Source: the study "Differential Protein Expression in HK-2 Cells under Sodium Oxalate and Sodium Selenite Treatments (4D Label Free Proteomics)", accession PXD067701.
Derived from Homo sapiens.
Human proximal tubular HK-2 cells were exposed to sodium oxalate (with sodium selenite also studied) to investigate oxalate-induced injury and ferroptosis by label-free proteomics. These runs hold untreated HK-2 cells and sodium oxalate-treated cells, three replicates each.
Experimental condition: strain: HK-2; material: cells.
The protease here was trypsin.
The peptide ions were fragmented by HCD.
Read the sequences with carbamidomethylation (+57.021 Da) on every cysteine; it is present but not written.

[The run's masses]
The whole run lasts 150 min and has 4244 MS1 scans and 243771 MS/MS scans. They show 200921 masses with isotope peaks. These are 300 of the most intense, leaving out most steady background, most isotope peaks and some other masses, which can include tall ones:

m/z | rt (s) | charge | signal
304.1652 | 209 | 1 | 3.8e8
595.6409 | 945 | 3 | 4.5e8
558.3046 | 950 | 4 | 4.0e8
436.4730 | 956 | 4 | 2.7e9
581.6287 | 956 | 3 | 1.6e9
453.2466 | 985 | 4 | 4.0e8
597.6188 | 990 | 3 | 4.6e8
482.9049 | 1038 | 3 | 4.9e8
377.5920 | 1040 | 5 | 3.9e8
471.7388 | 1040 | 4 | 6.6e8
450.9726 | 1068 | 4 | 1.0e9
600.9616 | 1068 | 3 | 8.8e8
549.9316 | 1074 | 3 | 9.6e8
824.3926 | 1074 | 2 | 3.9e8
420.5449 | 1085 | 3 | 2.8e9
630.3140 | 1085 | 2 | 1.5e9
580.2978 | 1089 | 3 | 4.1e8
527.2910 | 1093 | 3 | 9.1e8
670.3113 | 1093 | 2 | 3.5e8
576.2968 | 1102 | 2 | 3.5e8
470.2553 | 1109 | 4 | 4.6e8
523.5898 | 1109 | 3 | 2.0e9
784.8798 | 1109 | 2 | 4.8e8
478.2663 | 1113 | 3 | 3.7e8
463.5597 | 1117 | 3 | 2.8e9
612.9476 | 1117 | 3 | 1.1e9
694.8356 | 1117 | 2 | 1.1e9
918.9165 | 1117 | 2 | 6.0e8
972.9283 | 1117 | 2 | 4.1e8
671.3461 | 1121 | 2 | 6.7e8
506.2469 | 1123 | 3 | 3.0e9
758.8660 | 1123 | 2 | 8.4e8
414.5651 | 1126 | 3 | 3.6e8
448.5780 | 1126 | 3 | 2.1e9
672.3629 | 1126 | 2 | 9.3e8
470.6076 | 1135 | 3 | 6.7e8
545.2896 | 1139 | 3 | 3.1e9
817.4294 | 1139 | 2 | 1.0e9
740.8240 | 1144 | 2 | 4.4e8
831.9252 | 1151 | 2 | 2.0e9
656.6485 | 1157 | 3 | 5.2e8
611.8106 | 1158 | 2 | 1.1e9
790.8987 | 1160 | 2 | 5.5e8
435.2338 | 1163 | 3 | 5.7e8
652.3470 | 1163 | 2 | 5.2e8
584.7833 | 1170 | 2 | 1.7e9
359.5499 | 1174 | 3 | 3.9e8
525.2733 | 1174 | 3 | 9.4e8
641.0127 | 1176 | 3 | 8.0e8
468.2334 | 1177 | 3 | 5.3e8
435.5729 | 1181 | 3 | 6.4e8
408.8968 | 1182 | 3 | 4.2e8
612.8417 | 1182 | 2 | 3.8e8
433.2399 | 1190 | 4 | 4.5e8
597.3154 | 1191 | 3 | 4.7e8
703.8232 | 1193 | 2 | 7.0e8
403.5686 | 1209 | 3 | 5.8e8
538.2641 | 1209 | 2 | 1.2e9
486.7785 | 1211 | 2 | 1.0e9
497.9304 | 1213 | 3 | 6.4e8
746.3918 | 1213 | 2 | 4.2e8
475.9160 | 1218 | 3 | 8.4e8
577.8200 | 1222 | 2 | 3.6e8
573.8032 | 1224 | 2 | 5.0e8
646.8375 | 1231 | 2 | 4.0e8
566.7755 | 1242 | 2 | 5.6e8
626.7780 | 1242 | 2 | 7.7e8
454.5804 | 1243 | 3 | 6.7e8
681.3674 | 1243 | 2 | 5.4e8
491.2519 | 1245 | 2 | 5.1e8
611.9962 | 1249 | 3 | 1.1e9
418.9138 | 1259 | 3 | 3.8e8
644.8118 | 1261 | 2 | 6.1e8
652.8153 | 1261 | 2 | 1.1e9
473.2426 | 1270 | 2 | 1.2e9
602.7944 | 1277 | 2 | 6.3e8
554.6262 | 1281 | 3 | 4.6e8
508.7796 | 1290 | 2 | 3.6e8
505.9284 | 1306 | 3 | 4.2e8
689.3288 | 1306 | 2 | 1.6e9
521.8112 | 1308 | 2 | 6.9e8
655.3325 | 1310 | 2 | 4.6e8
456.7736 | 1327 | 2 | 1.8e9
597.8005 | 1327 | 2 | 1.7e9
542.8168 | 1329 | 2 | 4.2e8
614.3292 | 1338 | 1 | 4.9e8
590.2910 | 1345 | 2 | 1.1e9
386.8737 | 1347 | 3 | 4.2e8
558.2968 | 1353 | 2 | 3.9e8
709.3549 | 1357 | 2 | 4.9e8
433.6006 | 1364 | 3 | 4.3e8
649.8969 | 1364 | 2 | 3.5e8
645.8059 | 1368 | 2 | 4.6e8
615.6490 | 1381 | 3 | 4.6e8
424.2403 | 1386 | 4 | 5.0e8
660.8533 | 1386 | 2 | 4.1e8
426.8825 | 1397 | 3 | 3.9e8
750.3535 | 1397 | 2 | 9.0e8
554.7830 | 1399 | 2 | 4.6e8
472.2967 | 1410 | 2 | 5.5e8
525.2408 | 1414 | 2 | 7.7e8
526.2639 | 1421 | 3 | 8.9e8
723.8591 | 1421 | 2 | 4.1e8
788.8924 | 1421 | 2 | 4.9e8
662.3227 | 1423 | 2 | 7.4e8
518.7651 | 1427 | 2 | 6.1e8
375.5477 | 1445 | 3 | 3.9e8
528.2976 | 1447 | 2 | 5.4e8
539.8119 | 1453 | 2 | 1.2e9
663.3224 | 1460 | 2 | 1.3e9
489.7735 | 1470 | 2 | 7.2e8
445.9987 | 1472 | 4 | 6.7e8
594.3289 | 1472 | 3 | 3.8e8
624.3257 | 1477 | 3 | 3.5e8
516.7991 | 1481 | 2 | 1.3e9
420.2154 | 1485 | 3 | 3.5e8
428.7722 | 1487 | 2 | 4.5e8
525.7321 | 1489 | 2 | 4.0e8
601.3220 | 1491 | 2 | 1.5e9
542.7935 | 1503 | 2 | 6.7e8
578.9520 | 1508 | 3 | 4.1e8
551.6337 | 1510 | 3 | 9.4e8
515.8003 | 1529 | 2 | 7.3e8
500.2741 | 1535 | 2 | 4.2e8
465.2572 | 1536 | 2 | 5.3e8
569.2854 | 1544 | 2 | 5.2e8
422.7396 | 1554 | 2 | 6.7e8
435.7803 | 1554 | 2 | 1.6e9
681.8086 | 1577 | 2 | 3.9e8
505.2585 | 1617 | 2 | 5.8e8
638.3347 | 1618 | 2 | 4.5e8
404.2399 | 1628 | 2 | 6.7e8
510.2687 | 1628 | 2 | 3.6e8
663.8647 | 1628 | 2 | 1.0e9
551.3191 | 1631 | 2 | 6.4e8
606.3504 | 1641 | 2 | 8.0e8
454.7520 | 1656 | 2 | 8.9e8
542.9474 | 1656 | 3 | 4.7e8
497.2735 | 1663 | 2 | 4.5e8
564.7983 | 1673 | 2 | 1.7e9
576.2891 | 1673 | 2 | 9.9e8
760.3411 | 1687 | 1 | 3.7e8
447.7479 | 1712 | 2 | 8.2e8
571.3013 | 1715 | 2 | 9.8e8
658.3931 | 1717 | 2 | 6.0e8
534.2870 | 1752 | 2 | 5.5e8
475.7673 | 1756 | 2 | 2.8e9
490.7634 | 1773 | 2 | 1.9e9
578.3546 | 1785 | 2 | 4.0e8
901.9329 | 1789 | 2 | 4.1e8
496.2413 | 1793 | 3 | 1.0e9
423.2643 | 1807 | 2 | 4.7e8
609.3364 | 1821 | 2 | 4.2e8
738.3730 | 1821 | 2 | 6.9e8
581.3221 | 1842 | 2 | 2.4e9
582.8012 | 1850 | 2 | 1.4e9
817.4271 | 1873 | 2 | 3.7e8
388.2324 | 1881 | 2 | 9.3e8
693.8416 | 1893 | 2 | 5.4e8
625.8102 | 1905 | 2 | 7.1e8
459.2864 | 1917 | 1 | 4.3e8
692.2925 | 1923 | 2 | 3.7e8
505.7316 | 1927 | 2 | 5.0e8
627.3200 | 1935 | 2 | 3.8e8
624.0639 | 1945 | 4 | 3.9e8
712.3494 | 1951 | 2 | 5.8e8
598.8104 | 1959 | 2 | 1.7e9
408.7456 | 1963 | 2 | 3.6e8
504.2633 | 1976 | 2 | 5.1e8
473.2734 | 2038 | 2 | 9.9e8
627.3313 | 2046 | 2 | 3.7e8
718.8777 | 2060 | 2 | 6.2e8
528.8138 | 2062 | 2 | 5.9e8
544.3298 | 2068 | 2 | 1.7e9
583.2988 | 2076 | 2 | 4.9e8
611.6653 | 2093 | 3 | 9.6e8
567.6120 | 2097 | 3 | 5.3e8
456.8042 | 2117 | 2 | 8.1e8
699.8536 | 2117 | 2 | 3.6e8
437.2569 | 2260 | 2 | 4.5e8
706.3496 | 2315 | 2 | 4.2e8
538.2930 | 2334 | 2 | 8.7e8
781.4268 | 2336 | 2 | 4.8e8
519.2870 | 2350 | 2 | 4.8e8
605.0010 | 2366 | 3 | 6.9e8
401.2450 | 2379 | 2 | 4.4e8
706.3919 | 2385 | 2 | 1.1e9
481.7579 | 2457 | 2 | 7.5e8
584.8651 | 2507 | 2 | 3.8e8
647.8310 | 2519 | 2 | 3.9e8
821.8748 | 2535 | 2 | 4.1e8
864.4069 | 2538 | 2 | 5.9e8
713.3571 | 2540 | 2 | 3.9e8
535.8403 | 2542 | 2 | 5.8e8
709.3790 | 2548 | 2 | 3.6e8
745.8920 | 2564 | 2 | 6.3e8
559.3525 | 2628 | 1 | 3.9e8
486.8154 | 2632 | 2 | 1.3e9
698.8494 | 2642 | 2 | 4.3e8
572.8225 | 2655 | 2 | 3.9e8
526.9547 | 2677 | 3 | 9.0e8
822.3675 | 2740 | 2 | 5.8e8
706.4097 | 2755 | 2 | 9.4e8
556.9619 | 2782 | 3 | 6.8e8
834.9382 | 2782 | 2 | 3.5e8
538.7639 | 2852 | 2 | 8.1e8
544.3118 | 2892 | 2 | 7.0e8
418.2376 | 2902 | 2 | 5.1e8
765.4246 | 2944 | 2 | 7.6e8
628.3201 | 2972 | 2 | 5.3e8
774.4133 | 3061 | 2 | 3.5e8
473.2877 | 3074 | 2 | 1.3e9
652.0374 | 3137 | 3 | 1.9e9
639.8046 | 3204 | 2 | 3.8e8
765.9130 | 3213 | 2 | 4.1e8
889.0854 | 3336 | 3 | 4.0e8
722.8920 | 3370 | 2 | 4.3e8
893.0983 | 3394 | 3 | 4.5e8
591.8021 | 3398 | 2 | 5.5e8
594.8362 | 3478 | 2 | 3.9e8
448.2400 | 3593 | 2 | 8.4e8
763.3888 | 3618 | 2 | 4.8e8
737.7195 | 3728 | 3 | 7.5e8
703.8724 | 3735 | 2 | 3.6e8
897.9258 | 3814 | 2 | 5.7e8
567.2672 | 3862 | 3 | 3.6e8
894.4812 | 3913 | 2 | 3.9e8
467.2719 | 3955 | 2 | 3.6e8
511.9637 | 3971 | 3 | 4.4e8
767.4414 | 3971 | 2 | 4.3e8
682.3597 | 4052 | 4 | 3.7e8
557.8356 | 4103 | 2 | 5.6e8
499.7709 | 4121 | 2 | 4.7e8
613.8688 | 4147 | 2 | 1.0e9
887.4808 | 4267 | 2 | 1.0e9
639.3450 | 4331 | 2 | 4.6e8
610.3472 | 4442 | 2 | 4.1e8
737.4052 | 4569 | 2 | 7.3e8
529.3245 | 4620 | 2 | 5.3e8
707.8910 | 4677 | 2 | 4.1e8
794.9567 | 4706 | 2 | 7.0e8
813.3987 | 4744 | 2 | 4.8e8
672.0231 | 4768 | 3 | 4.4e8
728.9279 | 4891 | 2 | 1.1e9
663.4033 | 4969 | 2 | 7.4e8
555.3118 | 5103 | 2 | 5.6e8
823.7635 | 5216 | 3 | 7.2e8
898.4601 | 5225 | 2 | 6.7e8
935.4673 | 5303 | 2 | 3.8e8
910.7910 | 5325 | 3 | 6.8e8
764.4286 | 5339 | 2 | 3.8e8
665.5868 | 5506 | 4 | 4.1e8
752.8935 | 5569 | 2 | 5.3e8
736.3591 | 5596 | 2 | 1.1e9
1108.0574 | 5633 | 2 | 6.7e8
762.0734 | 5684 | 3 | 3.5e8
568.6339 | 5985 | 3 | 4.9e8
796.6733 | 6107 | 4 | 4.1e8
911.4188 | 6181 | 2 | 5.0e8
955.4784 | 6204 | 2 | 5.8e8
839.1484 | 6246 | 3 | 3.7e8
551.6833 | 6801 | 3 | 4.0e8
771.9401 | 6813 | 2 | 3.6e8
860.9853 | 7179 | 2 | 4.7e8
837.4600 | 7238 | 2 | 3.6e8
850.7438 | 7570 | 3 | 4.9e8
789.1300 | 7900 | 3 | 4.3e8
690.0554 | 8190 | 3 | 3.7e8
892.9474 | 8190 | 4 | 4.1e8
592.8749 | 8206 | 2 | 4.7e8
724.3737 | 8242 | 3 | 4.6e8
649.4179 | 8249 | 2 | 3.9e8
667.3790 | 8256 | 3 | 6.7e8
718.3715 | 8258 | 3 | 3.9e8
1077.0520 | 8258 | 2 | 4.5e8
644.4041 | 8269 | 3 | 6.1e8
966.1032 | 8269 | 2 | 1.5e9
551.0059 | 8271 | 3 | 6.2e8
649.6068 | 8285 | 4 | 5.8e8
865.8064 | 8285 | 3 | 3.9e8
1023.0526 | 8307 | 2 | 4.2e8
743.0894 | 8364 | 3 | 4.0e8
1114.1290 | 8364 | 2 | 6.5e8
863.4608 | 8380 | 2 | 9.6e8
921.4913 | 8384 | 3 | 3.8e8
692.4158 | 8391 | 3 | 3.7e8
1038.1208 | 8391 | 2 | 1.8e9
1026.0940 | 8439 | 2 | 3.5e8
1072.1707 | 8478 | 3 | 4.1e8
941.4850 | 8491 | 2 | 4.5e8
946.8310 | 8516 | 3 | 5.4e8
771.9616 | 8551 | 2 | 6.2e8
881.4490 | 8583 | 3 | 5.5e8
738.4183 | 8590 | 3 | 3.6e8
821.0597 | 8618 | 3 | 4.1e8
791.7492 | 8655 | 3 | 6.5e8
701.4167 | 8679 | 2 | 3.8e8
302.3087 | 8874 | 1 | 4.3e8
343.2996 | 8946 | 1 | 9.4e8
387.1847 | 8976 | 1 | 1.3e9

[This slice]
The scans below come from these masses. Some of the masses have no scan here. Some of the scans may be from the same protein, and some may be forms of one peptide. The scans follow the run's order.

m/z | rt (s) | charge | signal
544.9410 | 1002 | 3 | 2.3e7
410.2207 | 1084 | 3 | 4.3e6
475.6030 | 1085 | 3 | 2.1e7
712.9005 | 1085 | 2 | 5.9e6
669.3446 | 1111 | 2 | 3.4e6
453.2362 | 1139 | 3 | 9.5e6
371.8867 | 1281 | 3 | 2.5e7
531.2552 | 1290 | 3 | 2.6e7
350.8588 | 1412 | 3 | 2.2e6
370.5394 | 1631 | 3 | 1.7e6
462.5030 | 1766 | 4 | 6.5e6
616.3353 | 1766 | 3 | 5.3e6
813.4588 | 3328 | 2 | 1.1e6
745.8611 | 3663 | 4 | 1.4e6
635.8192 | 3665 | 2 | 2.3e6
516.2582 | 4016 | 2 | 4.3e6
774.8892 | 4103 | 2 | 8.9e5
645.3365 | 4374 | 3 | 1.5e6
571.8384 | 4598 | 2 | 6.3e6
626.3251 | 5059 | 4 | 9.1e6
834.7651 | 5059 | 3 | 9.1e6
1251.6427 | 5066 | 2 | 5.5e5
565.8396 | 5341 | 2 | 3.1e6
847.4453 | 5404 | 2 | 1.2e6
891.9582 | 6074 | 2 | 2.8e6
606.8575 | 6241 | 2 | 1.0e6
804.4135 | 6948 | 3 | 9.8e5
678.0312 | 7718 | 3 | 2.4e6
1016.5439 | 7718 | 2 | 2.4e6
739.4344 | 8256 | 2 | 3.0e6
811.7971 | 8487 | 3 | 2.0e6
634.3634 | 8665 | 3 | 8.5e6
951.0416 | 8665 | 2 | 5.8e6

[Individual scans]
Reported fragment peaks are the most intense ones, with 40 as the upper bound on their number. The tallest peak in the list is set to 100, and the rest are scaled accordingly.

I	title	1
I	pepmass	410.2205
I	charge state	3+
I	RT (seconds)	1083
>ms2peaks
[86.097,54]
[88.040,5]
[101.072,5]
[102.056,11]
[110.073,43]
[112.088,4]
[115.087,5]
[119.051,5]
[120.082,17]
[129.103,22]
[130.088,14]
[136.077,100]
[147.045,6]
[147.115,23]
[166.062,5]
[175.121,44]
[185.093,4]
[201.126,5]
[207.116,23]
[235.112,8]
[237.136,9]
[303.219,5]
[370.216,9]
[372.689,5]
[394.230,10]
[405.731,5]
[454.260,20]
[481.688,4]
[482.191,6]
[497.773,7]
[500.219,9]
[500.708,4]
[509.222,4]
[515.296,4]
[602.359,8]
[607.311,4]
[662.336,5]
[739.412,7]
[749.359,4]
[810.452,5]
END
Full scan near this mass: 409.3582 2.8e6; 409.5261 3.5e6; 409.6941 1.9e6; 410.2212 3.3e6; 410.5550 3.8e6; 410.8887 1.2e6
Peptide: YASPAHAVDAVK (very high)
Protein: Eukaryotic translation initiation factor 3 subunit B (EIF3B, P55884)
Peak assignments:
imm(D)	88.040
imm(H)	110.073
y1-H2O	129.103
y1-NH3	130.088
imm(Y)	136.077
y1	147.115
int SP	185.093
a2	207.116
b2	235.112
y7++	370.216
y8++	405.731
y9++	454.260
y10++	497.773
y6	602.359
y7	739.412
y8	810.452

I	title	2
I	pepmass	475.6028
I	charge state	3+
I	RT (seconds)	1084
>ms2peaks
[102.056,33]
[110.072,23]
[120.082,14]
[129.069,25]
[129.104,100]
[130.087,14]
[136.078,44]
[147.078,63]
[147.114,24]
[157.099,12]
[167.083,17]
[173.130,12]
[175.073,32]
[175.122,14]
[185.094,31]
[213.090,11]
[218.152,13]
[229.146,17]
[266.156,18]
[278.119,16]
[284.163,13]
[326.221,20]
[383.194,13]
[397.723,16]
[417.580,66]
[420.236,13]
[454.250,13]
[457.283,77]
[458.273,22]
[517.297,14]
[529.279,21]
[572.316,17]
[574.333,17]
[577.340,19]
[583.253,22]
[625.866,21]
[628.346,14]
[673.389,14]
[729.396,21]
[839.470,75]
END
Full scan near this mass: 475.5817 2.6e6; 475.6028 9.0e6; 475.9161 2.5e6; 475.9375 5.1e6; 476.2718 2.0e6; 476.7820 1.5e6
Peptide: SSPSVKPAVDPAAAK (high)
Protein: Anamorsin (CIAPIN1, Q6FI81)
Peak assignments:
y1-H2O	129.104
y1-NH3	130.087
a2	147.078
y1	147.114
b2	175.073
y2	218.152
y5++	229.146
int PSV	284.163
int PAVD	383.194
y13+++	417.580
y9++	420.236
y5	457.283
y6	572.316
y12++	577.340
y13++	625.866
y9	839.470

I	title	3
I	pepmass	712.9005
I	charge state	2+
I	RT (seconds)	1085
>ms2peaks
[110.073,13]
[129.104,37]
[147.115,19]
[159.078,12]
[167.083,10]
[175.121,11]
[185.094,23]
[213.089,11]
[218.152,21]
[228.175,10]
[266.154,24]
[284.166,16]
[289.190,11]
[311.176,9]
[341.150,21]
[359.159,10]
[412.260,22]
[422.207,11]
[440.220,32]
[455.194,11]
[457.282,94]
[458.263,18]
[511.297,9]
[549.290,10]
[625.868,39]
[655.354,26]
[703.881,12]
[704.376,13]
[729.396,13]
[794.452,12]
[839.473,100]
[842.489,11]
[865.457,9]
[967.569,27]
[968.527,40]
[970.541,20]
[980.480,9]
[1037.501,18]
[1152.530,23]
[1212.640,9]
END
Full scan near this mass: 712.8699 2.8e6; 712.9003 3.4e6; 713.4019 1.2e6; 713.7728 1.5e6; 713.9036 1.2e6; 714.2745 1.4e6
The same neutral mass as scan 2, in a different charge state and at about the same time. Recurring here: that scan's y1, y2, y5, y9 and y13++.
Peptide: SSPSVKPAVDPAAAK (very high)
Protein: Anamorsin (CIAPIN1, Q6FI81)
Peak assignments:
y1-H2O	129.104
y1	147.115
int SP-H2O	167.083
int SP	185.094
int DP	213.089
y2	218.152
int VK	228.175
int PSV-H2O	266.154
int PSV	284.166
y3	289.190
int PAAA	311.176
b4-H2O	341.150
b4	359.159
int PSVK	412.260
b5-H2O	440.220
y5	457.282
y13++	625.868
y9	839.473
y10	967.569

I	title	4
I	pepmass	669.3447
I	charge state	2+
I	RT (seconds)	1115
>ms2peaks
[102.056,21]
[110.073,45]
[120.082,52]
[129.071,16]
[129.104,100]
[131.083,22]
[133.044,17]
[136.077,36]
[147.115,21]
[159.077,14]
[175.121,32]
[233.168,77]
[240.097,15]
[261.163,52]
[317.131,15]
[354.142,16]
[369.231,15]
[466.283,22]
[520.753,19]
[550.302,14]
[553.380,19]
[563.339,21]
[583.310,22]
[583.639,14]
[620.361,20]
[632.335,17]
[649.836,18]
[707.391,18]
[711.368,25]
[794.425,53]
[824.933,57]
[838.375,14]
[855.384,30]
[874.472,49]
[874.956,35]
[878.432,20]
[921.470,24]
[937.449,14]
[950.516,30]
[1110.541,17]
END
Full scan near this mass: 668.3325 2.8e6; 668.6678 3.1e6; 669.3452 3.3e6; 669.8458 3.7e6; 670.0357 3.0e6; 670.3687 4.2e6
Peptide: GAVCGVSSGPPPPR (very high)
Protein: C-type mannose receptor 2 (MRC2, Q9UBG0)
Peak assignments:
imm(C(cam))	133.044
y1	175.121
int VCG	317.131
y3	369.231
y4	466.283
y5	563.339
y6	620.361
y7	707.391
y8	794.425
y10	950.516
y11	1110.541

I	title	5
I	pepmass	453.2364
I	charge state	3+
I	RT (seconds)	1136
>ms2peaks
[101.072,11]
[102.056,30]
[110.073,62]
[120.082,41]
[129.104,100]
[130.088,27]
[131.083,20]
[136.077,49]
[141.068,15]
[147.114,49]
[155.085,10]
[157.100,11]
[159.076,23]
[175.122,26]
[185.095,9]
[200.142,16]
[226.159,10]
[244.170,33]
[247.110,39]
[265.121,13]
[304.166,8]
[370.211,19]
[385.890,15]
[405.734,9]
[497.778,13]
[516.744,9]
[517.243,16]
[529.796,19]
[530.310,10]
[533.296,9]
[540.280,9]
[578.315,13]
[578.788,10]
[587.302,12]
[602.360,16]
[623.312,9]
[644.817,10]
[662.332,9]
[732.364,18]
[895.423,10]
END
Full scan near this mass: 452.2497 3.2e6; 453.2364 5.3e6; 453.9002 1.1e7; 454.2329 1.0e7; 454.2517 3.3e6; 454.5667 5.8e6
Against scan 1, this peptide measures about 129.05 Da heavier. Recurring here: scan 1's y1, y6, y7++, y8++ and y10++.
Peptide: EYASPAHAVDAVK (very high)
Protein: Eukaryotic translation initiation factor 3 subunit B (EIF3B, P55884)
Peak assignments:
a1	102.056
imm(H)	110.073
y1-H2O	129.104
y1-NH3	130.088
imm(Y)	136.077
y1	147.114
a2	265.121
y7++	370.211
y8++	405.734
y10++	497.778
y11++	533.296
y6	602.360

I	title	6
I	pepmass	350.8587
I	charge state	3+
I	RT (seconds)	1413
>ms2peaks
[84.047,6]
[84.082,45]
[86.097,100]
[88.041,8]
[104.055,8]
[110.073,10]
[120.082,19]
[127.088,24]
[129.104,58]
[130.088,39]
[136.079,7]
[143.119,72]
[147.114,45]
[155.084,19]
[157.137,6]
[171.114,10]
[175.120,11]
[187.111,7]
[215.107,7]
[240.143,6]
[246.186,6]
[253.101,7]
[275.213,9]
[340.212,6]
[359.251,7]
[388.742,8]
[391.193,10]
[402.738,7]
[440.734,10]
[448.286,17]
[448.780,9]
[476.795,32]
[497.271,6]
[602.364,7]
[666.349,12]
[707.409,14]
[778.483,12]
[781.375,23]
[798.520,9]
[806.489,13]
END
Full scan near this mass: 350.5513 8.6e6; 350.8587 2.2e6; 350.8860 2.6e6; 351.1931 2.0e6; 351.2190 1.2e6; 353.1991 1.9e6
Peptide: GLVDDFEKK (very high)
Protein: ATP synthase peripheral stalk subunit d, mitochondrial (ATP5PD, O75947)
Peak assignments:
imm(K-NH3)	84.082
imm(L/I)	86.097
imm(D)	88.041
imm(F)	120.082
y1-H2O	129.104
y1-NH3	130.088
a2	143.119
y1	147.114
b2	171.114
y2	275.213
y6++	391.193
y7++	440.734
y8++	497.271
y5	666.349
y6	781.375

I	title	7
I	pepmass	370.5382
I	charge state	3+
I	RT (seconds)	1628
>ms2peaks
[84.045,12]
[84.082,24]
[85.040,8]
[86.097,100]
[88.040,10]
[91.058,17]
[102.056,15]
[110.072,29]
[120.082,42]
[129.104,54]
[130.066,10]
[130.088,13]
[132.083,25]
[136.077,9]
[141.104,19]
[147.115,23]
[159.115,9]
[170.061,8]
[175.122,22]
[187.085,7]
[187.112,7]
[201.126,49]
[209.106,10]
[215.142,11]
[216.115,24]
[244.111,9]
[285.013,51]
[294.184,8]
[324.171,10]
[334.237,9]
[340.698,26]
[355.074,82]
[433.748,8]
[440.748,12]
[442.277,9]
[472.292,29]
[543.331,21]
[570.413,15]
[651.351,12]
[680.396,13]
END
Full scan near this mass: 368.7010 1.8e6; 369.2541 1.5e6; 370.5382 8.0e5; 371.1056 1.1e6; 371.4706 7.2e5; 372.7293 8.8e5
Peptide: GWSVHAPSLR (very high)
Protein: Aurora kinase B (AURKB, Q96GD4)
Peak assignments:
imm(L/I)	86.097
imm(H)	110.072
y1	175.122
a2	216.115
b2	244.111
int SVH	324.171
y6++	340.698
y8++	433.748
y4	472.292
y5	543.331
y6	680.396

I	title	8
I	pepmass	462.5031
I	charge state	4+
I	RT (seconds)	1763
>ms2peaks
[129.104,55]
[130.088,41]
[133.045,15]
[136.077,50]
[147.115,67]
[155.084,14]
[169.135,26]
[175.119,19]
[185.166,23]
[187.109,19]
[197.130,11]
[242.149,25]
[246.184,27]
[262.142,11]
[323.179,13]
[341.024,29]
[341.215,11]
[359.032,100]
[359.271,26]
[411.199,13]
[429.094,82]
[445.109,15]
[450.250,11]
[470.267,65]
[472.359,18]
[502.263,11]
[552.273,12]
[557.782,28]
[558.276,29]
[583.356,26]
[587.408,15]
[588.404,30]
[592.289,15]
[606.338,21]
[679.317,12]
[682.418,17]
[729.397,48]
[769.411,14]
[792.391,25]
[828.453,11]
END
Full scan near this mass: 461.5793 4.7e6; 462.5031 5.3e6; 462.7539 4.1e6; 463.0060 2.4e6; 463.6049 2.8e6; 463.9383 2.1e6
Peptide: TTAHFPHPPQCTLLVK (high)
Protein: ER membrane protein complex subunit 1 (EMC1, Q8N766)
Peak assignments:
y1-H2O	129.104
y1-NH3	130.088
imm(C(cam))	133.045
y1	147.115
y2	246.184
int PPQ	323.179
y3	359.271
b4	411.199
y4	472.359
b10++	557.782
b5	558.276
b12-H2O++	679.317
b7	792.391

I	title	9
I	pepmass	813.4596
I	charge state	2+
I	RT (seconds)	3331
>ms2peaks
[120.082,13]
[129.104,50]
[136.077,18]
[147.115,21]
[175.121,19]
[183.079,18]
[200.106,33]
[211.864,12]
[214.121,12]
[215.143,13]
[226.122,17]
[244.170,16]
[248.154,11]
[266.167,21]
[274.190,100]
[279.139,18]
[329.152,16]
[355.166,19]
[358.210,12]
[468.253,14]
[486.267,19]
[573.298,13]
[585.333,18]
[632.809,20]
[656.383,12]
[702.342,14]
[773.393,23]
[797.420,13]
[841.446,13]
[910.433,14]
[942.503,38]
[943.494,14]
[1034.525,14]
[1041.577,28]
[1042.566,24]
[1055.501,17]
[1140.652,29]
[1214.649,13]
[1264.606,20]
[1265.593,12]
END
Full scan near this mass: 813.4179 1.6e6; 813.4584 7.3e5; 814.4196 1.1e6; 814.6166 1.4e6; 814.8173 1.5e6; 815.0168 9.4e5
Peptide: GVDTLVVTNAAGGLNPK (very high)
Protein: Purine nucleoside phosphorylase (PNP, P00491)
Peak assignments:
a2	129.104
y1	147.115
int AAG	200.106
y2	244.170
b4-H2O	355.166
y3	358.210
b5-H2O	468.253
b5	486.267
b6	585.333
y7	656.383
y10	942.503
b11	1041.577
y12	1140.652

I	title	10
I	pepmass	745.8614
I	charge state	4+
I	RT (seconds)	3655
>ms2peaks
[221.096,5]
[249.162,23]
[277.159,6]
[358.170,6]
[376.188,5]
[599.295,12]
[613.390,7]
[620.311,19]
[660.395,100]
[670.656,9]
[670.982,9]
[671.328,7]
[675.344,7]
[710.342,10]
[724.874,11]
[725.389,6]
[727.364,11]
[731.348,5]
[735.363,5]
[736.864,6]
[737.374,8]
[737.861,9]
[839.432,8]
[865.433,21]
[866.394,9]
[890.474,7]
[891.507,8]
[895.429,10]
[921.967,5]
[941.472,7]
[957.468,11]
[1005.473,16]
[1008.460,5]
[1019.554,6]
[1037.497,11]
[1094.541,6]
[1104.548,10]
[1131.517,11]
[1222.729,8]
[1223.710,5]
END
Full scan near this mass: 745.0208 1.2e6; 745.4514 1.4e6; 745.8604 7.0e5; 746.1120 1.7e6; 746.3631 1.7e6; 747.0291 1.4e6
Peptide: IYGSEEDLCALPYHEVYTIQGNSHGK (high)
Protein: C-type mannose receptor 2 (MRC2, Q9UBG0)
Peak assignments:
a2	249.162
b2	277.159
y6	599.295
y13++	735.363
y15++	865.433
y16++	921.967
y9	941.472
y17++	957.468
y18++	1037.497
y10	1104.548

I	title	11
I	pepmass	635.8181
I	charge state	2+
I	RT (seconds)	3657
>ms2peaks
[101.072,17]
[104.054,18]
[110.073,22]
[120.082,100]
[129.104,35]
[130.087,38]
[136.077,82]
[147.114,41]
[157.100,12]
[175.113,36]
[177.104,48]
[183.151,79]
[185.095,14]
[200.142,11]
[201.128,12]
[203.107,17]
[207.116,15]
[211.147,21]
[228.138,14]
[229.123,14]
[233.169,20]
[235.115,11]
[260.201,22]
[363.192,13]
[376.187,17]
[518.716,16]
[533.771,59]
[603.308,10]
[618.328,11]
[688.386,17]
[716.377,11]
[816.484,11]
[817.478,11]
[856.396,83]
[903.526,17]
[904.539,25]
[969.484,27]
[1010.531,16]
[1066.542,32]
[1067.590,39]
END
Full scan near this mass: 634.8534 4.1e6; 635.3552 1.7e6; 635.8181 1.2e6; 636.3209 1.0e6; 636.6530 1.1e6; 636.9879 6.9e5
Peptide: GFPIGCYITDK (very high)
Protein: Transmembrane 9 superfamily member 2 (TM9SF2, Q99805)
Peak assignments:
imm(F)	120.082
y1-H2O	129.104
y1-NH3	130.087
imm(Y)	136.077
y1	147.114
a2	177.104
int PI-CO	183.151
int PI	211.147
y3	363.192
y9++	533.771
y7	856.396
y8	969.484
y9	1066.542

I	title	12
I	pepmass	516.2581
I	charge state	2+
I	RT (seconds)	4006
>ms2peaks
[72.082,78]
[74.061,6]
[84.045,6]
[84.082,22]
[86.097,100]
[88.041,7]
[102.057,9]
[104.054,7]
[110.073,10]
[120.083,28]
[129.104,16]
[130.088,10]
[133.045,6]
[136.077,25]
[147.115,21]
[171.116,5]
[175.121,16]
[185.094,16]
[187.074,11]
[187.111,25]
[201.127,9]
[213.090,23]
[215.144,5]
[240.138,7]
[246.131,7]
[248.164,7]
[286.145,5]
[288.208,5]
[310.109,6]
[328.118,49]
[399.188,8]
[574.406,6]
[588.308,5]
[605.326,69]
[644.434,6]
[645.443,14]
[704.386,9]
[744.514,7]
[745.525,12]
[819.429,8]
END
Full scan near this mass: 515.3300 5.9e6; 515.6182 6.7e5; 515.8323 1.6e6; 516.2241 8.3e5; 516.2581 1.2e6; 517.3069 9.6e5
Peptide: DPDVPFWR (high)
Protein: Enhancer of mRNA-decapping protein 4 (EDC4, Q6P2E9)
Peak assignments:
imm(V)	72.082
a1	88.041
imm(F)	120.083
y1	175.121
a2	185.094
b2	213.090
b3-H2O	310.109
b3	328.118
y4	605.326
y6	819.429

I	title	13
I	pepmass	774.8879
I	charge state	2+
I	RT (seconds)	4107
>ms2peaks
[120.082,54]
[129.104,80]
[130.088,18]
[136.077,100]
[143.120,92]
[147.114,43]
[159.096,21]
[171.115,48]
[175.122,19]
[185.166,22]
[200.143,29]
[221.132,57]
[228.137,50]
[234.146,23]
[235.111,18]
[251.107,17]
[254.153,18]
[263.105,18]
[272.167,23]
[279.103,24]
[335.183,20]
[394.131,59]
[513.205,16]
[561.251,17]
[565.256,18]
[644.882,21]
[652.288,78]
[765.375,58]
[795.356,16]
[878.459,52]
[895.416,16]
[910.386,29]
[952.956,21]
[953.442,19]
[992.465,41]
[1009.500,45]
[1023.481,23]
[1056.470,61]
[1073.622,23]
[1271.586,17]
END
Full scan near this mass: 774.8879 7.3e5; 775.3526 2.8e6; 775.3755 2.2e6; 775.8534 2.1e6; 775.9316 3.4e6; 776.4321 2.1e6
Peptide: QGVQLIDFSPCER (low)
Protein: Eukaryotic translation initiation factor 3 subunit B (EIF3B, P55884), if the peptide is right
Peak assignments:
imm(F)	120.082
y1	175.122
y4	561.251
y6	795.356
y7	910.386

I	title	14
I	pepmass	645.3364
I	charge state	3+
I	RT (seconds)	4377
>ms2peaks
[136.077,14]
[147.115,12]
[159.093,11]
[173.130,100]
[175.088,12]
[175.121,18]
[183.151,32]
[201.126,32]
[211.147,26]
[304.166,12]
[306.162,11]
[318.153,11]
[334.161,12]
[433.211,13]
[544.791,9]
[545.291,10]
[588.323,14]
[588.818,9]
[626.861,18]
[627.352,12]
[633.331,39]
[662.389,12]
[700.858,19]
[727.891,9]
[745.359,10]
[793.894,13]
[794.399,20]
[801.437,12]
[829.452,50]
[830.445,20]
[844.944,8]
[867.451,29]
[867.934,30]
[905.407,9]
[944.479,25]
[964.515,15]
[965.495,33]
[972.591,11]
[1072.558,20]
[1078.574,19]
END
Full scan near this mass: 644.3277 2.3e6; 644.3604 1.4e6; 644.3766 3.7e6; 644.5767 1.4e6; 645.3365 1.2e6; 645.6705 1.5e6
Peptide: SIFWNDVKDPVSIEER (very high)
Protein: Eukaryotic translation initiation factor 3 subunit B (EIF3B, P55884)
Peak assignments:
imm(W)	159.093
a2	173.130
y1	175.121
b2	201.126
y2	304.166
int FW-CO	306.162
int FW	334.161
y3	433.211
y5	633.331
y12++	700.858
y13++	793.894
y13++ isotope	794.399
y7	829.452
y14++	867.451
y8	944.479
y9	1072.558

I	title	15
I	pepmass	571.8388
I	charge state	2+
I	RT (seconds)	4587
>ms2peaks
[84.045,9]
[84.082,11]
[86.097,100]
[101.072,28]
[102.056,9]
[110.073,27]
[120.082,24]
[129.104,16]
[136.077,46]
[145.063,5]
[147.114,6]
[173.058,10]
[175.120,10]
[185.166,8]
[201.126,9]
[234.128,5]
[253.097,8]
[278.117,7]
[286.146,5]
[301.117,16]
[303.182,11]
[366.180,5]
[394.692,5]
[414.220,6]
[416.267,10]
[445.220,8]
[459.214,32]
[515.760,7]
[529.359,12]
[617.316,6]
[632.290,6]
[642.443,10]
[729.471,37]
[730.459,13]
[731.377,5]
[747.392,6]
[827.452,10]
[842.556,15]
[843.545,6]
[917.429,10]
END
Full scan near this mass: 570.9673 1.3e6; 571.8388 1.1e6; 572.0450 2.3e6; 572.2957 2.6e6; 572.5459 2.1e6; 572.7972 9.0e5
Peptide: GDQLSLLLGAR (very high)
Protein: C-type mannose receptor 2 (MRC2, Q9UBG0)
Peak assignments:
imm(Q-NH3)	84.045
imm(L/I)	86.097
imm(Q)	101.072
a2	145.063
b2	173.058
y1	175.120
b3	301.117
y3	303.182
y4	416.267
y6	642.443
y7	729.471
y8	842.556

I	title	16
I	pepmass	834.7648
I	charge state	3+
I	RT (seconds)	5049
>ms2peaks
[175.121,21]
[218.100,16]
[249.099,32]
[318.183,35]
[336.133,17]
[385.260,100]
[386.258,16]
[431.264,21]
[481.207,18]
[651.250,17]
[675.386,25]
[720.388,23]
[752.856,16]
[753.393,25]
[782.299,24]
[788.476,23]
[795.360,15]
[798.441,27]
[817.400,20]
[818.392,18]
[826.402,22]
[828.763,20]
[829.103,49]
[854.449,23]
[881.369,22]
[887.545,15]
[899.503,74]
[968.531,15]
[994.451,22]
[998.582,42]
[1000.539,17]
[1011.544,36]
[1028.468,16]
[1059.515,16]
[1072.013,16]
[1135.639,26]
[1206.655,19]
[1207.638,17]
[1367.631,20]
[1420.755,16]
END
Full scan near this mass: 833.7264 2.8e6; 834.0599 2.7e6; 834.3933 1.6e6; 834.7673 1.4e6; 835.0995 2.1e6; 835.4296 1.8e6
Peptide: EDVHSQVICEVAHVTLQGDPLR (high)
Protein: Tyrosine-protein phosphatase non-receptor type substrate 1 (SIRPA, P78324) (or a close relative)
Peak assignments:
y1	175.121
y3	385.260
b4	481.207
b13++	752.856
b7	795.360
y7	798.441
parent-H2O+++	828.763
parent-H2O+++ isotope	829.103
y15++	854.449
y8	899.503
y9	998.582
y18++	1011.544
b19++	1059.515
y10	1135.639
y11	1206.655
b12	1367.631

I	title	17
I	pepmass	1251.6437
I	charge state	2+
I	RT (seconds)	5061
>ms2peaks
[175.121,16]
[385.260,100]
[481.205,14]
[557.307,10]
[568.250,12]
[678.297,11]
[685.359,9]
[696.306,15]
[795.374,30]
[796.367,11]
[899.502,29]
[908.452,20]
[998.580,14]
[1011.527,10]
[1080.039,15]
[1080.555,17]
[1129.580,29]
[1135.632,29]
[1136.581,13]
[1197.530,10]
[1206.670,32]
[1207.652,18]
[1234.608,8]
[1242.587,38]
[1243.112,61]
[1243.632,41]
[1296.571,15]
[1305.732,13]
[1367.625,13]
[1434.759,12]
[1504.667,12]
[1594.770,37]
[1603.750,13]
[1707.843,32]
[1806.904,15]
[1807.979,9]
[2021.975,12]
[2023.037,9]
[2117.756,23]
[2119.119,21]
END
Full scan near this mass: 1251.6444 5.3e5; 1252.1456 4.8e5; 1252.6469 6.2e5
The same neutral mass as scan 16, at another charge and at about the same time. Shared peaks include that scan's b12, y1, y3, y8, y9, y10, y11 and y18++.
Peptide: EDVHSQVICEVAHVTLQGDPLR (very high)
Protein: Tyrosine-protein phosphatase non-receptor type substrate 1 (SIRPA, P78324) (or a close relative)
Peak assignments:
y1	175.121
y3	385.260
b4	481.205
y5	557.307
b6-H2O	678.297
y6	685.359
b6	696.306
b7	795.374
y8	899.502
b8	908.452
y9	998.580
y18++	1011.527
y19++	1080.039
y20++	1129.580
y10	1135.632
b10	1197.530
y11	1206.670
parent-NH3++	1243.112
b11	1296.571
y12	1305.732
b12	1367.625
y13	1434.759
b13	1504.667
y14	1594.770
b14	1603.750

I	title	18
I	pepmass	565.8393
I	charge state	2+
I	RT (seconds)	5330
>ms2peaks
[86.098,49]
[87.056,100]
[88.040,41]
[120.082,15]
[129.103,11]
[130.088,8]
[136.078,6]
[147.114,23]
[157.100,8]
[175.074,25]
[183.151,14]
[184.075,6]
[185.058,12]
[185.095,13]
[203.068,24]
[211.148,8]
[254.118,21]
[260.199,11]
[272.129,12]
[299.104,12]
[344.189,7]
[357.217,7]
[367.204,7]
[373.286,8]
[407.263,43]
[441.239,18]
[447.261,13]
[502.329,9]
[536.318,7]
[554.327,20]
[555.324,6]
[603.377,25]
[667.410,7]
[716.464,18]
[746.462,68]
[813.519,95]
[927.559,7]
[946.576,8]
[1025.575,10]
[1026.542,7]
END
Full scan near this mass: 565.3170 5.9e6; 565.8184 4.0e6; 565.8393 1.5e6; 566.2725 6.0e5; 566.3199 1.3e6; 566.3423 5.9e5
Peptide: SPSIPITFLR (low)
Protein: Importin subunit alpha-3 (KPNA4, O00629) (or a close relative), if the peptide is right
Peak assignments:
imm(L/I)	86.098
imm(F)	120.082
a2	157.100
b2	185.095
b3-H2O	254.118
b3	272.129
b4-H2O	367.204
y4	536.318
y6	746.462
y8	946.576

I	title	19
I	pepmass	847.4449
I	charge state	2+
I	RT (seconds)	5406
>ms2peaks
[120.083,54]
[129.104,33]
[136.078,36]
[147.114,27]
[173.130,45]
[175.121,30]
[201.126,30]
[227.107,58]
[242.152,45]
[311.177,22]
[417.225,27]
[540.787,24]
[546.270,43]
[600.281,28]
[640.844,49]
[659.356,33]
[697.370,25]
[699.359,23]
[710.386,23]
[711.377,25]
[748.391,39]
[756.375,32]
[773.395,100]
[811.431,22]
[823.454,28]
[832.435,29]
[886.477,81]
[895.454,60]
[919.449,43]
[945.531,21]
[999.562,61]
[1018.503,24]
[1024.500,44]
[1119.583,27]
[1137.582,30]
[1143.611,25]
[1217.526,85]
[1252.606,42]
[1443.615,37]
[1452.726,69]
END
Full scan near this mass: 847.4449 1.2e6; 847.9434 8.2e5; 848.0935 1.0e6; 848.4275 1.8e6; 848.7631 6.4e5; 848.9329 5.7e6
Peptide: LQSLDLEFGSGFQPR (high)
Protein: ER membrane protein complex subunit 1 (EMC1, Q8N766)
Peak assignments:
imm(F)	120.083
y1	175.121
b2	242.152
b3-H2O	311.177
y7	748.391
y8	895.454
y9	1024.500
y10-H2O	1119.583
y10	1137.582
y11	1252.606
y13	1452.726

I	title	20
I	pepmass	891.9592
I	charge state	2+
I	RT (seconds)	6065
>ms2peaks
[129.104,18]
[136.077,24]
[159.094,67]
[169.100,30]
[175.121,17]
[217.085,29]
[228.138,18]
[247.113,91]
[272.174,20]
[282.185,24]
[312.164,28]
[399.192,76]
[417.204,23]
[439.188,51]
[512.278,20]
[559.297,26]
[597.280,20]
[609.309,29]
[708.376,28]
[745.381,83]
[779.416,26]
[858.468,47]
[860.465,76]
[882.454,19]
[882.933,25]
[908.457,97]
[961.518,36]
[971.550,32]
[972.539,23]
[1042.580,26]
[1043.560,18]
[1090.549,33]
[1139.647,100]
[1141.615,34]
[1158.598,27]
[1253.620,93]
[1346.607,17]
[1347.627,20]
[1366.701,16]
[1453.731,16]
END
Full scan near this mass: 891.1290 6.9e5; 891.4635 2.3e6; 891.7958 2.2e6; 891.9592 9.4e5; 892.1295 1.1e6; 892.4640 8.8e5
Peptide: DTLSIYETPSMGLLDK (high)
Protein: Eukaryotic translation initiation factor 3 subunit B (EIF3B, P55884)
Peak assignments:
y1-H2O	129.104
imm(Y)	136.077
b2	217.085
b3-H2O	312.164
b4-H2O	399.192
b4	417.204
b5-H2O	512.278
y7-H2O	745.381
y8	860.465
parent-H2O++	882.933
y9	961.518
y10	1090.549
y11	1253.620
y12	1366.701
y13	1453.731

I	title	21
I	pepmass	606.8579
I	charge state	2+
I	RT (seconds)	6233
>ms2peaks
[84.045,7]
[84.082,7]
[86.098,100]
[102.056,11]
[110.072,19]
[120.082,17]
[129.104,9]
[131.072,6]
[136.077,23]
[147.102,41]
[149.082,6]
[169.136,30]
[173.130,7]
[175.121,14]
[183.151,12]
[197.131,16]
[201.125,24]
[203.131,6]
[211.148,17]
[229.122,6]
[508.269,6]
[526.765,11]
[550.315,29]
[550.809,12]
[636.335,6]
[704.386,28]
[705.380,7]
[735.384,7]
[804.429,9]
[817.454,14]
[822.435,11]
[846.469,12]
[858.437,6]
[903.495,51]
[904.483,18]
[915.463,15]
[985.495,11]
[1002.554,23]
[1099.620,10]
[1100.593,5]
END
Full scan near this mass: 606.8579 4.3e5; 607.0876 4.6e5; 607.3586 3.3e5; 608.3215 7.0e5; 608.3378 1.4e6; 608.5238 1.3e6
Peptide: IPVGPIQWFR (very high)
Protein: Tyrosine-protein phosphatase non-receptor type substrate 1 (SIRPA, P78324) (or a close relative)
Peak assignments:
imm(Q-NH3)	84.045
imm(L/I)	86.098
imm(F)	120.082
int PV-CO	169.136
y1	175.121
a2	183.151
int PV	197.131
b2	211.148
y3	508.269
y9++	550.315
y4	636.335
y6	846.469
y7	903.495
y8	1002.554
y9	1099.620

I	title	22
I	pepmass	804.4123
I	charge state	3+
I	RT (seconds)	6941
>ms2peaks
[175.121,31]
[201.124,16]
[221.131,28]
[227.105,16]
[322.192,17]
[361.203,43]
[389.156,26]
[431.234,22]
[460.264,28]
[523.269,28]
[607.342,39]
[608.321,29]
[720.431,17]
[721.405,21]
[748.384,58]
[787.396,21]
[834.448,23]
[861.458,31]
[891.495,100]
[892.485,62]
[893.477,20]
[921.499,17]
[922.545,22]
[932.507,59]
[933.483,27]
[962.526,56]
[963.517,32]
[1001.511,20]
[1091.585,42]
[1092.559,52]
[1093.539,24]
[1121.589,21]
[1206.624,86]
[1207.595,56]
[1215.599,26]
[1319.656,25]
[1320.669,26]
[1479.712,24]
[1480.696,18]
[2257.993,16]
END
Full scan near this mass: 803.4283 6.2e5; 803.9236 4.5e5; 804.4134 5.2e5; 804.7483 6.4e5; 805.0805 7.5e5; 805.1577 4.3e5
Peptide: AHLNSPQLACLDEAGNLFVWR (very high)
Protein: Enhancer of mRNA-decapping protein 4 (EDC4, Q6P2E9)
Peak assignments:
y1	175.121
b3	322.192
y2	361.203
int CLD	389.156
b8++	431.234
y3	460.264
b5	523.269
y4	607.342
y5	720.431
b7	748.384
b8	861.458
y7	891.495
b9	932.507
y8	962.526
y9	1091.585
b10	1092.559
y19-NH3++	1093.539
y10	1206.624
y11	1319.656
b12	1320.669
y12	1479.712

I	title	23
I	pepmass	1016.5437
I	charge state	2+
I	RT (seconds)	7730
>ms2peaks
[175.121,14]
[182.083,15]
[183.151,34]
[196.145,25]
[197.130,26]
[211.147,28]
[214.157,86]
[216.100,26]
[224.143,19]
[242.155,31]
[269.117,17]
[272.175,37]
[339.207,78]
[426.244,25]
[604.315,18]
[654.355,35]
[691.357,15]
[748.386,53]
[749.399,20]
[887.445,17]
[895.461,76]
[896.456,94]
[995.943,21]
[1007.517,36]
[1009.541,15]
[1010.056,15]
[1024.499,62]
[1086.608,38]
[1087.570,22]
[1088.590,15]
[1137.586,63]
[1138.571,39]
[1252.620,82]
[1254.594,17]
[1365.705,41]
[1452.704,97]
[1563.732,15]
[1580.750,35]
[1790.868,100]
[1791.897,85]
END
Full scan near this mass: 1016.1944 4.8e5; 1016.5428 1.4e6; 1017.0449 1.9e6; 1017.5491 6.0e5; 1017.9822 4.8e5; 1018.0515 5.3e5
Compared with scan 19, this peptide measures about 338.20 Da heavier. The peaks in common include scan 19's y1, y7, y8, y9, y10, y11 and y13.
Peptide: QIPLQSLDLEFGSGFQPR (very high)
Protein: ER membrane protein complex subunit 1 (EMC1, Q8N766)
Peak assignments:
y1	175.121
int IP-CO	183.151
int IP	211.147
a2	214.157
int QS	216.100
b2-H2O	224.143
b2	242.155
y2	272.175
b3	339.207
int PLQS	426.244
y5	604.315
int PLQSLD	654.355
y6	691.357
y7	748.386
y16-NH3++	887.445
y8	895.461
parent-H2O++	1007.517
y9	1024.499
y10	1137.586
y11	1252.620
y12	1365.705
y13	1452.704
y14-NH3	1563.732
y14	1580.750

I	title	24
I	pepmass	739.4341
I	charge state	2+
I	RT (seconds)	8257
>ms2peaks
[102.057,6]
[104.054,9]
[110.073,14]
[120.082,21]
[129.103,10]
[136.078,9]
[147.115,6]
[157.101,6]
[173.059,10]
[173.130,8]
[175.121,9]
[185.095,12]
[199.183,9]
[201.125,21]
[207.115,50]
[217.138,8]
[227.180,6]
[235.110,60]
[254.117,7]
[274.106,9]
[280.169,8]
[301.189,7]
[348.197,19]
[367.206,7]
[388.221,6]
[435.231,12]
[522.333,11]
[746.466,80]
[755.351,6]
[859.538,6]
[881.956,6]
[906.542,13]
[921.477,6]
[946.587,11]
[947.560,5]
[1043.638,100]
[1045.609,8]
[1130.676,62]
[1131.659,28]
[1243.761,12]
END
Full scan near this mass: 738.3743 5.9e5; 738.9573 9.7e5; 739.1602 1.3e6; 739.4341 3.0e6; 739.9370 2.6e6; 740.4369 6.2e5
Peptide: SFISPSIPITFLR (very high)
Protein: Importin subunit alpha-3 (KPNA4, O00629) (or a close relative)
Peak assignments:
imm(F)	120.082
int SP-CO	157.101
int IS-CO	173.130
y1	175.121
int SP	185.095
int IS	201.125
a2	207.115
b2	235.110
b3	348.197
b4	435.231
y6	746.466
y8	946.587
y9	1043.638
y10	1130.676
y11	1243.761

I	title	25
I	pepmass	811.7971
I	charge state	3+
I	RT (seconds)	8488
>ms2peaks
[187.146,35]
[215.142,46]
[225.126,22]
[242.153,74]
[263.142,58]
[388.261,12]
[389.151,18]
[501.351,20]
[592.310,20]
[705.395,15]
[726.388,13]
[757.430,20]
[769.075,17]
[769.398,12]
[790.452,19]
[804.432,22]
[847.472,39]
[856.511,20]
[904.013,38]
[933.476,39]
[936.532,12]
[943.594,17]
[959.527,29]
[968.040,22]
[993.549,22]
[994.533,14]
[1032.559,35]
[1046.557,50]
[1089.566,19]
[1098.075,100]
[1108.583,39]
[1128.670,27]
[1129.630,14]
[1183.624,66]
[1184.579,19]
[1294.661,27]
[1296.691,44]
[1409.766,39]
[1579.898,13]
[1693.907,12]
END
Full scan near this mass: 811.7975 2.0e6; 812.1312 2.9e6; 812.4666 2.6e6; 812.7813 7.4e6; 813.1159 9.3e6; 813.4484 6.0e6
Peptide: QYAPLLAVFSSQGQSELILLQK (low)
Protein: eIF5-mimic protein 1 (BZW2, Q9Y6E2), if the peptide is right
Peak assignments:
y3	388.261
b7	757.430
y8	943.594
y10	1128.670

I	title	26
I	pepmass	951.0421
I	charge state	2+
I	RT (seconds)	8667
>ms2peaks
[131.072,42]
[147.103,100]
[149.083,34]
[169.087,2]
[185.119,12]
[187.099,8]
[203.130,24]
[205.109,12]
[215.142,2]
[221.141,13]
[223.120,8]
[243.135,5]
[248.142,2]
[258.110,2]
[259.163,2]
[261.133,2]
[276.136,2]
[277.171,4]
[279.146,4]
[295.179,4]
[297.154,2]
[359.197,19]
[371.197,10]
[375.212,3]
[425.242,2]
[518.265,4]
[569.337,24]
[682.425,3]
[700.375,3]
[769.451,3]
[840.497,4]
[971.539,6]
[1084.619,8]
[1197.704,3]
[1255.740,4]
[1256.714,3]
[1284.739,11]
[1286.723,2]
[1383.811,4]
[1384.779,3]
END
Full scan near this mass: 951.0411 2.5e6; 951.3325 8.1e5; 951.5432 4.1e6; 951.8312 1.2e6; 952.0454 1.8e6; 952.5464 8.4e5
Peptide: LEQFVSILMASIPLPDK (very high)
Protein: Purine nucleoside phosphorylase (PNP, P00491)
Peak assignments:
a2	215.142
b2	243.135
y3	359.197
b3	371.197
b4	518.265
y5	569.337
y6	682.425
y7	769.451
y8	840.497
y9	971.539
y10	1084.619
y11	1197.704
y12	1284.739
y13	1383.811

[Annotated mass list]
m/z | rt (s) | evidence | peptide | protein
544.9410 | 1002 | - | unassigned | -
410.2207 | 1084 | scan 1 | YASPAHAVDAVK | EIF3B
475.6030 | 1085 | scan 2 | SSPSVKPAVDPAAAK | CIAPIN1
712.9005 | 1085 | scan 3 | SSPSVKPAVDPAAAK | CIAPIN1
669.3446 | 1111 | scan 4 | GAVCGVSSGPPPPR | MRC2
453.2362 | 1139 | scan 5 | EYASPAHAVDAVK | EIF3B
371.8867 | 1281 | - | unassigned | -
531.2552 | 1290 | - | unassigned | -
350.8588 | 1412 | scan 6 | GLVDDFEKK | ATP5PD
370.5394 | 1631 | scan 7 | GWSVHAPSLR | AURKB
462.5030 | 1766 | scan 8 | TTAHFPHPPQCTLLVK | EMC1
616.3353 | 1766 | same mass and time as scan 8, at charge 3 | TTAHFPHPPQCTLLVK | EMC1
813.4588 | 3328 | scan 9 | GVDTLVVTNAAGGLNPK | PNP
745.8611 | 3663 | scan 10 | IYGSEEDLCALPYHEVYTIQGNSHGK | MRC2
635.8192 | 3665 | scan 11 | GFPIGCYITDK | TM9SF2
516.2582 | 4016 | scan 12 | DPDVPFWR | EDC4
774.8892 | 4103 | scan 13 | QGVQLIDFSPCER (uncertain) | EIF3B, if the peptide is right
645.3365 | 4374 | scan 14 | SIFWNDVKDPVSIEER | EIF3B
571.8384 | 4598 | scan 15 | GDQLSLLLGAR | MRC2
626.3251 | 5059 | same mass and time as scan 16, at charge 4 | EDVHSQVICEVAHVTLQGDPLR | SIRPA (or a close relative)
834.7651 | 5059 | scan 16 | EDVHSQVICEVAHVTLQGDPLR | SIRPA (or a close relative)
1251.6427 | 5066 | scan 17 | EDVHSQVICEVAHVTLQGDPLR | SIRPA (or a close relative)
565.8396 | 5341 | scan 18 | SPSIPITFLR (uncertain) | KPNA4 (or a close relative), if the peptide is right
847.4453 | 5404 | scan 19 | LQSLDLEFGSGFQPR | EMC1
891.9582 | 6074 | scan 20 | DTLSIYETPSMGLLDK | EIF3B
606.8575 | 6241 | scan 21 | IPVGPIQWFR | SIRPA (or a close relative)
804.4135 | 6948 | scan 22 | AHLNSPQLACLDEAGNLFVWR | EDC4
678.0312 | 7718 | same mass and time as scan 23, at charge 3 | QIPLQSLDLEFGSGFQPR | EMC1
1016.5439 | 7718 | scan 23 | QIPLQSLDLEFGSGFQPR | EMC1
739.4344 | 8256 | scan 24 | SFISPSIPITFLR | KPNA4 (or a close relative)
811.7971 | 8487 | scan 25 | QYAPLLAVFSSQGQSELILLQK (uncertain) | BZW2, if the peptide is right
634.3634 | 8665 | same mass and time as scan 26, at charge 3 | LEQFVSILMASIPLPDK | PNP
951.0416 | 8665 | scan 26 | LEQFVSILMASIPLPDK | PNP

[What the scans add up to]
- Scans 1, 5, 14 and 20: 4 peptides of Eukaryotic translation initiation factor 3 subunit B (EIF3B, P55884). These scans cover residues 236-248, 317-332 and 444-459 of its 814 residues. Scan 13 may belong here too.
- Scans 4, 10 and 15: 3 peptides of C-type mannose receptor 2 (MRC2, Q9UBG0). These scans cover residues 127-137, 160-185 and 1240-1253 of its 1479 residues.
- Scans 8, 19 and 23: 3 peptides of ER membrane protein complex subunit 1 (EMC1, Q8N766). These scans cover residues 258-275 and 577-592 of its 993 residues.
- Scans 9 and 26: 2 peptides of Purine nucleoside phosphorylase (PNP, P00491). These scans cover residues 107-123 and 271-287 of its 289 residues.
- Scans 12 and 22: 2 peptides of Enhancer of mRNA-decapping protein 4 (EDC4, Q6P2E9). These scans cover residues 185-205 and 361-368 of its 1401 residues.
- Scans 16, 17 and 21: 2 peptides of Tyrosine-protein phosphatase non-receptor type substrate 1 (SIRPA, P78324). These scans cover residues 61-70 and 220-241 of its 504 residues. Each could also come from a close relative.